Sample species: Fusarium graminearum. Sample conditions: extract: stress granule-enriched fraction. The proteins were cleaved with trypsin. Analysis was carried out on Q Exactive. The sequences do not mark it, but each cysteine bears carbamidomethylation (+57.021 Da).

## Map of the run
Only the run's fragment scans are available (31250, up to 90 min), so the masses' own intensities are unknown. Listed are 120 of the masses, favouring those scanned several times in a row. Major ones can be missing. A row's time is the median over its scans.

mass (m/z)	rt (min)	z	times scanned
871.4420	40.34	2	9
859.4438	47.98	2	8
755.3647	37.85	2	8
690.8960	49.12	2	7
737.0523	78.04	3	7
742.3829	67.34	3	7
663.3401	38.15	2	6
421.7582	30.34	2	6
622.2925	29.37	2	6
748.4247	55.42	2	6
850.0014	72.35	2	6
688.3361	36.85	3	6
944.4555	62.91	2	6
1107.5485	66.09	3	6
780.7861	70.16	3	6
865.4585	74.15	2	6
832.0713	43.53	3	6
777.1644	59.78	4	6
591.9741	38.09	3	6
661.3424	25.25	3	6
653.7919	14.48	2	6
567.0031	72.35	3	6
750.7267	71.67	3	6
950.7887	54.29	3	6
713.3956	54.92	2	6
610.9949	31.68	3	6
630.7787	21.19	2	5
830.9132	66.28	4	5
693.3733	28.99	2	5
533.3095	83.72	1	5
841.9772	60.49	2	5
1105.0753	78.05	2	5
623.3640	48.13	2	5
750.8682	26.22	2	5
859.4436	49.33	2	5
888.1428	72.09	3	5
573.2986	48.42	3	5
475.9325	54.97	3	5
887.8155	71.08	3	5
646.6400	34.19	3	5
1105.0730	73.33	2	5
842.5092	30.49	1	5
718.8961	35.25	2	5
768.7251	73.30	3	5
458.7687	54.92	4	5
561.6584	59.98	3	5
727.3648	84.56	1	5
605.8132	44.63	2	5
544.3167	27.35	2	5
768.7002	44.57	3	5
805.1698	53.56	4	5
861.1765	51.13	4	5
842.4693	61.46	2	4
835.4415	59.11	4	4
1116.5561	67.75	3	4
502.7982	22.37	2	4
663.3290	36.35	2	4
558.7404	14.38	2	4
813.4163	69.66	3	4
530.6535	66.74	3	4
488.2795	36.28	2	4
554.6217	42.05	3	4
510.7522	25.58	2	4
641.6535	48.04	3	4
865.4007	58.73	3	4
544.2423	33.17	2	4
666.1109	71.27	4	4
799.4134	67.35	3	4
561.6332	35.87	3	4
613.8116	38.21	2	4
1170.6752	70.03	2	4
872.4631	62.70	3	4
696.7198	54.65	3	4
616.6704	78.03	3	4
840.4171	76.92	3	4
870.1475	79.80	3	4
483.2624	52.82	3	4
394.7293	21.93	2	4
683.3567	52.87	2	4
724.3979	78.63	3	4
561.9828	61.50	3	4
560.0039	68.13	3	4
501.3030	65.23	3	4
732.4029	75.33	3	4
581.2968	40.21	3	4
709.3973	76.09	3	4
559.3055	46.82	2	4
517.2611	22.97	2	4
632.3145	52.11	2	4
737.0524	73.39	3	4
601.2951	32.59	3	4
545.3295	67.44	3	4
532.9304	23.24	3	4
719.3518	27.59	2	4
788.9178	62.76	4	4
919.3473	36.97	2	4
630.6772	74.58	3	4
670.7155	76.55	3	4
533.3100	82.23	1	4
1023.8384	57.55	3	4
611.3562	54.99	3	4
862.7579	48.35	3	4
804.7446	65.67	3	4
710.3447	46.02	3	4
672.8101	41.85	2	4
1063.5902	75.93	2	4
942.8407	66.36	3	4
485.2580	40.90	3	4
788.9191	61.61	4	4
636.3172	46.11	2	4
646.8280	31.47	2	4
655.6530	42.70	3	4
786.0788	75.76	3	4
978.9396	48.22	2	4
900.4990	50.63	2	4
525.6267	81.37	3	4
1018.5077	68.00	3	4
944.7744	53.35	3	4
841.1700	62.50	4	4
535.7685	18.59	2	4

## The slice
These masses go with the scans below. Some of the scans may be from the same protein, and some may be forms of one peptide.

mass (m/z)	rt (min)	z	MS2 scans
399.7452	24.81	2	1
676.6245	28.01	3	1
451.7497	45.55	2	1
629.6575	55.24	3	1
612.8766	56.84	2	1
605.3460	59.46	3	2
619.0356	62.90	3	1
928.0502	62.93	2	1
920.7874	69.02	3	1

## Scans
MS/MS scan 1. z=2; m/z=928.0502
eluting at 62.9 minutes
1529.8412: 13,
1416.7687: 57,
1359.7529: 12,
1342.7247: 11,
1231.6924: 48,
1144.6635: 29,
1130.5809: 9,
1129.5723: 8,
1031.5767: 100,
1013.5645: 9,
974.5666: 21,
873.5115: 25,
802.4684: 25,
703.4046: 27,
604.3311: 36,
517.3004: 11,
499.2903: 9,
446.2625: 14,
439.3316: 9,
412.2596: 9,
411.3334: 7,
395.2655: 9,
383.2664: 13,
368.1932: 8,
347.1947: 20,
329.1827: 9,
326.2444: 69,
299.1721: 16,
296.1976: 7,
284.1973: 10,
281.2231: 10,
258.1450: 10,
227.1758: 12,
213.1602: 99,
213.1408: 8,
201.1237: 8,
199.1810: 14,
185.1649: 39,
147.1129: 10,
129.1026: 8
Call: IVLLGQSLGTAVVSAVAEK 99%
Identified fragments: 129.1026 (y1-H2O), 147.1129 (y1), 185.1649 (a2), 199.1810 (LL-CO internal), 201.1237 (SL internal), 213.1602 (b2), 227.1758 (LL internal), 258.1450 (y2-H2O), 284.1973 (LLG internal), 299.1721 (LGQ internal), 326.2444 (b3), 329.1827 (y3-H2O), 347.1947 (y3), 383.2664 (VLLG internal), 411.3334 (a4), 412.2596 (LLGQ internal), 439.3316 (b4), 446.2625 (y4), 499.2903 (y5-H2O), 517.3004 (y5), 604.3311 (y6), 703.4046 (y7), 802.4684 (y8), 873.5115 (y9), 974.5666 (y10), 1013.5645 (y11-H2O), 1031.5767 (y11), 1144.6635 (y12), 1231.6924 (y13), 1342.7247 (y14-NH3), 1359.7529 (y14), 1416.7687 (y15), 1529.8412 (y16)

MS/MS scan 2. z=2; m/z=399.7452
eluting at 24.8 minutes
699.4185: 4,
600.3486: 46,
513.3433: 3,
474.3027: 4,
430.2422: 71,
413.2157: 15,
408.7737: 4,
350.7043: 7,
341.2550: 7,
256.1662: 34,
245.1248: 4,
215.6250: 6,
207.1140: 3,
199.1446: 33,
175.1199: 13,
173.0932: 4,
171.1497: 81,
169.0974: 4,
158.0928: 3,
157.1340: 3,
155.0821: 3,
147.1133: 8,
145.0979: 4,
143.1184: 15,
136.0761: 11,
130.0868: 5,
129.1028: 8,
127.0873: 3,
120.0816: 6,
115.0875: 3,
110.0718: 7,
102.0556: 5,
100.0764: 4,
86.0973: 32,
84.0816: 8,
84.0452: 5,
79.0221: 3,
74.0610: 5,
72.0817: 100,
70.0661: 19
Call: VVGIPASR 99%
Identified fragments: 70.0661 (P immonium), 72.0817 (V immonium), 86.0973 (L/I immonium), 158.0928 (y1-NH3), 169.0974 (PA internal), 171.1497 (a2), 175.1199 (y1), 199.1446 (b2), 207.1140 (y4-NH3++), 215.6250 (y4++), 245.1248 (y2-NH3), 256.1662 (b3), 413.2157 (y4-NH3), 430.2422 (y4), 600.3486 (y6), 699.4185 (y7)

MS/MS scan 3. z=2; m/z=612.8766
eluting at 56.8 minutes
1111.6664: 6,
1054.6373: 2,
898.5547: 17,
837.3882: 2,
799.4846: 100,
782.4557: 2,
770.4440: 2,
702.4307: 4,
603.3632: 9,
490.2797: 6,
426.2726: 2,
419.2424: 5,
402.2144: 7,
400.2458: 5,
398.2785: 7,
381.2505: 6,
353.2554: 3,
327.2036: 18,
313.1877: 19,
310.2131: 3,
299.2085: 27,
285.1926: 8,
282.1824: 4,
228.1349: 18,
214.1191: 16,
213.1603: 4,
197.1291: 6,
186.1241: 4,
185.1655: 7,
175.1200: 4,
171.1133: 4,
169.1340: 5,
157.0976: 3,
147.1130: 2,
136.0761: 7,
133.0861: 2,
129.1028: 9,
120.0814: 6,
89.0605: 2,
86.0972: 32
Call: IGGVVPVLAPFR 99%
Identified fragments: 86.0972 (L/I immonium), 120.0814 (F immonium), 129.1028 (GV-CO internal), 157.0976 (GV internal), 169.1340 (VP-CO internal), 171.1133 (b2), 175.1200 (y1), 185.1655 (VL-CO internal), 197.1291 (VP internal), 213.1603 (VL internal), 214.1191 (GGV internal), 228.1349 (b3), 282.1824 (LAP internal), 299.2085 (a4), 310.2131 (PVL internal), 313.1877 (GGVV internal), 327.2036 (b4), 381.2505 (PVLA internal), 398.2785 (a5), 400.2458 (y7++), 402.2144 (y3-NH3), 419.2424 (y3), 426.2726 (b5), 490.2797 (y4), 603.3632 (y5), 702.4307 (y6), 782.4557 (y7-NH3), 799.4846 (y7), 898.5547 (y8), 1054.6373 (y10), 1111.6664 (y11)

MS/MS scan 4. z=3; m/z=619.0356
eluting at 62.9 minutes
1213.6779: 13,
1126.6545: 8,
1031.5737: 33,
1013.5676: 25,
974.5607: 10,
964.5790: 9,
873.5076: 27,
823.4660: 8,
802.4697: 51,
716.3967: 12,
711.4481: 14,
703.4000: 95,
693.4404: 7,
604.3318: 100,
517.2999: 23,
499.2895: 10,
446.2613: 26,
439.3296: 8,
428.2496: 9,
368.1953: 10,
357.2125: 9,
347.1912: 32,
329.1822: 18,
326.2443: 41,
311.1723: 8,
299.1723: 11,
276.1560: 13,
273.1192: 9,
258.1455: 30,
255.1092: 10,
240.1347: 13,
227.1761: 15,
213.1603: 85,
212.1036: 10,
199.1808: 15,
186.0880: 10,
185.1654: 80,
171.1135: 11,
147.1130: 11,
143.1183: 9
The same neutral mass as scan 1, at another charge and at about the same time. The peaks in common include that scan's y4, y5, y6, y7, y8, y9, y10 and y11.
Call: IVLLGQSLGTAVVSAVAEK 99%
Identified fragments: 143.1183 (LG-CO internal), 147.1130 (y1), 171.1135 (LG internal), 185.1654 (a2), 186.0880 (GQ internal), 199.1808 (LL-CO internal), 213.1603 (b2), 227.1761 (LL internal), 255.1092 (GQS-H2O internal), 258.1455 (y2-H2O), 273.1192 (GQS internal), 276.1560 (y2), 299.1723 (LGQ internal), 326.2443 (b3), 329.1822 (y3-H2O), 347.1912 (y3), 357.2125 (AVVS internal), 428.2496 (y4-H2O), 439.3296 (b4), 446.2613 (y4), 499.2895 (y5-H2O), 517.2999 (y5), 604.3318 (y6), 703.4000 (y7), 711.4481 (b7), 802.4697 (y8), 873.5076 (y9), 964.5790 (b10-H2O), 974.5607 (y10), 1013.5676 (y11-H2O), 1031.5737 (y11), 1126.6545 (y12-H2O), 1213.6779 (y13-H2O)

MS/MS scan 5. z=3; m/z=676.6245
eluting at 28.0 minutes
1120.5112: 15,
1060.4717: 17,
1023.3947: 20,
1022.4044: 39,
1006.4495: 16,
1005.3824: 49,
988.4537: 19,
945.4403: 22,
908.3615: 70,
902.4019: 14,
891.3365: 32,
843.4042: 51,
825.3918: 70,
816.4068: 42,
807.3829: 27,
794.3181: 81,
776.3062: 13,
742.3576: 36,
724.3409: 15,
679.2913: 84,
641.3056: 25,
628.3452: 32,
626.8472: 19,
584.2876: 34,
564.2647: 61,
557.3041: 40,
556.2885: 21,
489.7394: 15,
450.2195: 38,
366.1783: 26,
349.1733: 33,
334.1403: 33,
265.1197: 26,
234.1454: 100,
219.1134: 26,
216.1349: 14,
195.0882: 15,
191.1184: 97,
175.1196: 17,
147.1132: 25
Call: AFDLHGTTYNNDDNTDSK 99%
Identified fragments: 147.1132 (y1), 191.1184 (a2), 195.0882 (HG internal), 216.1349 (y2-H2O), 219.1134 (b2), 234.1454 (y2), 265.1197 (TY internal), 334.1403 (b3), 349.1733 (y3), 366.1783 (DLH internal), 450.2195 (y4), 556.2885 (a5), 564.2647 (y5), 584.2876 (b5), 641.3056 (b6), 679.2913 (y6), 724.3409 (b7-H2O), 742.3576 (b7), 776.3062 (y7-H2O), 794.3181 (y7), 825.3918 (b8-H2O), 843.4042 (b8), 891.3365 (y8-NH3), 908.3615 (y8), 988.4537 (b9-H2O), 1005.3824 (y9-NH3), 1022.4044 (y9), 1120.5112 (b10)

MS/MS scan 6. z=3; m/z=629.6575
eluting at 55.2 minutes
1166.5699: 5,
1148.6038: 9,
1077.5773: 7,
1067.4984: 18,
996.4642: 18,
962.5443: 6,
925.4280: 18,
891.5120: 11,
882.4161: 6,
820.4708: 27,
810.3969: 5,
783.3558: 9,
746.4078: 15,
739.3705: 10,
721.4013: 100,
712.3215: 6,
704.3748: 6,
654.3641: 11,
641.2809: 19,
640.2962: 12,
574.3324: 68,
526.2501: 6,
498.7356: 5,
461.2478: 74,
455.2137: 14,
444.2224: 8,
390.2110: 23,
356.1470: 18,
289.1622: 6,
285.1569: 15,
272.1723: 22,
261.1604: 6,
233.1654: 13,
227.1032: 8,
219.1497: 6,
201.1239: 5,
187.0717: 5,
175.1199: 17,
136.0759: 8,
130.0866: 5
Call: VGQPEEVADAAVFLATNR 99%
Identified fragments: 175.1199 (y1), 187.0717 (AD internal), 227.1032 (PE internal), 233.1654 (FL-CO internal), 261.1604 (FL internal), 285.1569 (b3), 289.1622 (y2), 356.1470 (PEE internal), 390.2110 (y3), 444.2224 (y4-NH3), 455.2137 (PEEV internal), 461.2478 (y4), 526.2501 (PEEVA internal), 574.3324 (y5), 640.2962 (b6), 641.2809 (PEEVAD internal), 704.3748 (y6-NH3), 721.4013 (y6), 739.3705 (b7), 810.3969 (b8), 820.4708 (y7), 891.5120 (y8), 925.4280 (b9), 962.5443 (y9), 996.4642 (b10), 1067.4984 (b11), 1077.5773 (y10), 1148.6038 (y11), 1166.5699 (b12)

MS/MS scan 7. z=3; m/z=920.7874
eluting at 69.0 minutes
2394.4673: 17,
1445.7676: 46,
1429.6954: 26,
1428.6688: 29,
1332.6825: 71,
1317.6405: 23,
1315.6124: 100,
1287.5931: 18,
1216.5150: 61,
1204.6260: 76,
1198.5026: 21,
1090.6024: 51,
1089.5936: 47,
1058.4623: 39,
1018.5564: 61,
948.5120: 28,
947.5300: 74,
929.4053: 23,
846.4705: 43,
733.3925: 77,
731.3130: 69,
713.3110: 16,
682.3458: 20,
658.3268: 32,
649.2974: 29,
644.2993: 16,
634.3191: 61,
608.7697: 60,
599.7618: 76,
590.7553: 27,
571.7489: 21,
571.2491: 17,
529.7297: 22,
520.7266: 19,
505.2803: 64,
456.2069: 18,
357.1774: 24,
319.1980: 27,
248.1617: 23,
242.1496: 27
Call: GFGHSTGSPTETGVIQDAATLVEWATK 99%
Identified fragments: 242.1496 (IQ internal), 248.1617 (y2), 319.1980 (y3), 357.1774 (IQD internal), 456.2069 (b10-H2O++), 505.2803 (y4), 520.7266 (b11-H2O++), 529.7297 (b11++), 571.2491 (b12-H2O++), 571.7489 (b12-H2O++ isotope), 599.7618 (b13-H2O++), 608.7697 (b13++), 634.3191 (y5), 649.2974 (b14-H2O++), 658.3268 (y12-NH3++), 713.3110 (b8-H2O), 731.3130 (b8), 733.3925 (y6), 846.4705 (y7), 929.4053 (b10), 947.5300 (y8), 1018.5564 (y9), 1058.4623 (b11), 1089.5936 (y10), 1090.6024 (y10 isotope), 1198.5026 (b13-H2O), 1204.6260 (y11), 1216.5150 (b13), 1287.5931 (a14), 1315.6124 (b14), 1332.6825 (y12), 1428.6688 (b15), 1445.7676 (y13)

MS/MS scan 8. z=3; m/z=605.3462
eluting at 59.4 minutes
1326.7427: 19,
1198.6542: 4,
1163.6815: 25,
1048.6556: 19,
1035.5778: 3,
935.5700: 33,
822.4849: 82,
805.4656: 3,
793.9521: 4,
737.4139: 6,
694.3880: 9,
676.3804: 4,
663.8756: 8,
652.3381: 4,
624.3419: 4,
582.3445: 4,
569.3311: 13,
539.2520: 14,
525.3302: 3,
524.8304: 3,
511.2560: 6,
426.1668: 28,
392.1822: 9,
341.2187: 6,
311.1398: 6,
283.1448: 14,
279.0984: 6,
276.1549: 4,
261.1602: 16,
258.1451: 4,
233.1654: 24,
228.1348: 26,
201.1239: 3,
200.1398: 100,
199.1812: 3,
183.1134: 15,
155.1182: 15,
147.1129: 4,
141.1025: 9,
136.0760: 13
Call: NIIFYDILPRPPVEK 99%
Identified fragments: 136.0760 (Y immonium), 147.1129 (y1), 200.1398 (a2), 228.1348 (b2), 233.1654 (IF-CO internal), 258.1451 (y2-H2O), 261.1602 (IF internal), 276.1549 (y2), 279.0984 (YD internal), 283.1448 (FY-CO internal), 311.1398 (FY internal), 341.2187 (b3), 392.1822 (YDI internal), 426.1668 (FYD internal), 524.8304 (y9++), 525.3302 (y9++ isotope), 539.2520 (IFYD internal), 569.3311 (y5), 582.3445 (y10++), 663.8756 (y11++), 676.3804 (PRPPVE internal), 737.4139 (y12++), 793.9521 (y13++), 805.4656 (y7-NH3), 822.4849 (y7), 935.5700 (y8), 1048.6556 (y9), 1163.6815 (y10), 1326.7427 (y11)

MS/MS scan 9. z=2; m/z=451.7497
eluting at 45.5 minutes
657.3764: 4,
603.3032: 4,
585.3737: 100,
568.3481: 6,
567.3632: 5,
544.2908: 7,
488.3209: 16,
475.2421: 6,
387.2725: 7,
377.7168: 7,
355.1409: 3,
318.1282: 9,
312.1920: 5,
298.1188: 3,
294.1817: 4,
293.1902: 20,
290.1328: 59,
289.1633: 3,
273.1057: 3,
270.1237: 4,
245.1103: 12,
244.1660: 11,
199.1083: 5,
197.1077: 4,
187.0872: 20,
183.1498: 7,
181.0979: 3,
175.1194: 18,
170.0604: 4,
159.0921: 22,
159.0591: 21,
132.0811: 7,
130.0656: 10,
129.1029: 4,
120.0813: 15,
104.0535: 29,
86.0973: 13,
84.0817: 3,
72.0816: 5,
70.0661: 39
Call: MWPTLVR 99%
Identified fragments: 70.0661 (P immonium), 72.0816 (V immonium), 86.0973 (L/I immonium), 104.0535 (M immonium), 159.0921 (W immonium), 175.1194 (y1), 181.0979 (PT-H2O internal), 199.1083 (PT internal), 290.1328 (a2), 293.1902 (y5++), 294.1817 (PTL-H2O internal), 312.1920 (PTL internal), 318.1282 (b2), 377.7168 (y6-NH3++), 387.2725 (y3), 488.3209 (y4), 567.3632 (y5-H2O), 568.3481 (y5-NH3), 585.3737 (y5)

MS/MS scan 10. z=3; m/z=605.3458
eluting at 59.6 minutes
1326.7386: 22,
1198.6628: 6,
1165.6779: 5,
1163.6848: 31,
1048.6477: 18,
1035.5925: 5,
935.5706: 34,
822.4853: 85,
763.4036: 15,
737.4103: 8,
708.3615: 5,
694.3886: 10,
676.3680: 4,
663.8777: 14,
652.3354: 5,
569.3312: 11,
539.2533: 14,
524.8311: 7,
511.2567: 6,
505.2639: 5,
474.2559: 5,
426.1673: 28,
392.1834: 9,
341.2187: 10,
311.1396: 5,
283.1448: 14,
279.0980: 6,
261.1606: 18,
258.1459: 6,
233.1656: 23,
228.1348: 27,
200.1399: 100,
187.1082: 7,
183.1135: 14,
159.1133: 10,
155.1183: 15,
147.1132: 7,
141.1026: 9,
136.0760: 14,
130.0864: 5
Same precursor as scan 8 and at about the same time. Shared peaks include that scan's y7, y8, y9, y9++, y10, y11, y11++ and y12++.
Call: NIIFYDILPRPPVEK 99%
Identified fragments: 130.0864 (y1-NH3), 136.0760 (Y immonium), 147.1132 (y1), 200.1399 (a2), 228.1348 (b2), 233.1656 (IF-CO internal), 258.1459 (y2-H2O), 261.1606 (IF internal), 279.0980 (YD internal), 283.1448 (FY-CO internal), 311.1396 (FY internal), 341.2187 (b3), 392.1834 (YDI internal), 426.1673 (FYD internal), 505.2639 (YDIL internal), 524.8311 (y9++), 539.2533 (IFYD internal), 569.3312 (y5), 663.8777 (y11++), 737.4103 (y12++), 822.4853 (y7), 935.5706 (y8), 1048.6477 (y9), 1163.6848 (y10), 1326.7386 (y11)

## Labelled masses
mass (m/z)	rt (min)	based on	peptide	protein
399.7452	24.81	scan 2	VVGIPASR	Chromosome 4, complete genome (I1RYE9)
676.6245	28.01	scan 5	AFDLHGTTYNNDDNTDSK	Chromosome 4, complete genome (I1RYE9)
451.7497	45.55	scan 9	MWPTLVR	Chromosome 4, complete genome (I1RYE9)
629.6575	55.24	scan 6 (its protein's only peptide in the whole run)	VGQPEEVADAAVFLATNR	Uncharacterized protein (A0A9N8RQH0) (rests on one peptide)
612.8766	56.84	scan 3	IGGVVPVLAPFR	Chromosome 4, complete genome (I1RYE9)
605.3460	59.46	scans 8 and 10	NIIFYDILPRPPVEK	a variant or close relative of GST N-terminal domain-containing protein (A0A4E9DP74)
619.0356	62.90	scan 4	IVLLGQSLGTAVVSAVAEK	Chromosome 4, complete genome (I1RYE9)
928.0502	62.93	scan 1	IVLLGQSLGTAVVSAVAEK	Chromosome 4, complete genome (I1RYE9)
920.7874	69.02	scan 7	GFGHSTGSPTETGVIQDAATLVEWATK	Chromosome 4, complete genome (I1RYE9)

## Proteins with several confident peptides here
- Scans 1, 2, 3, 4, 5, 7 and 9: 6 peptides of Chromosome 4, complete genome (FG09396.1, I1RYE9, Gibberella zeae). These scans cover residues 162-215, 244-262 and 381-398 of its 398 residues.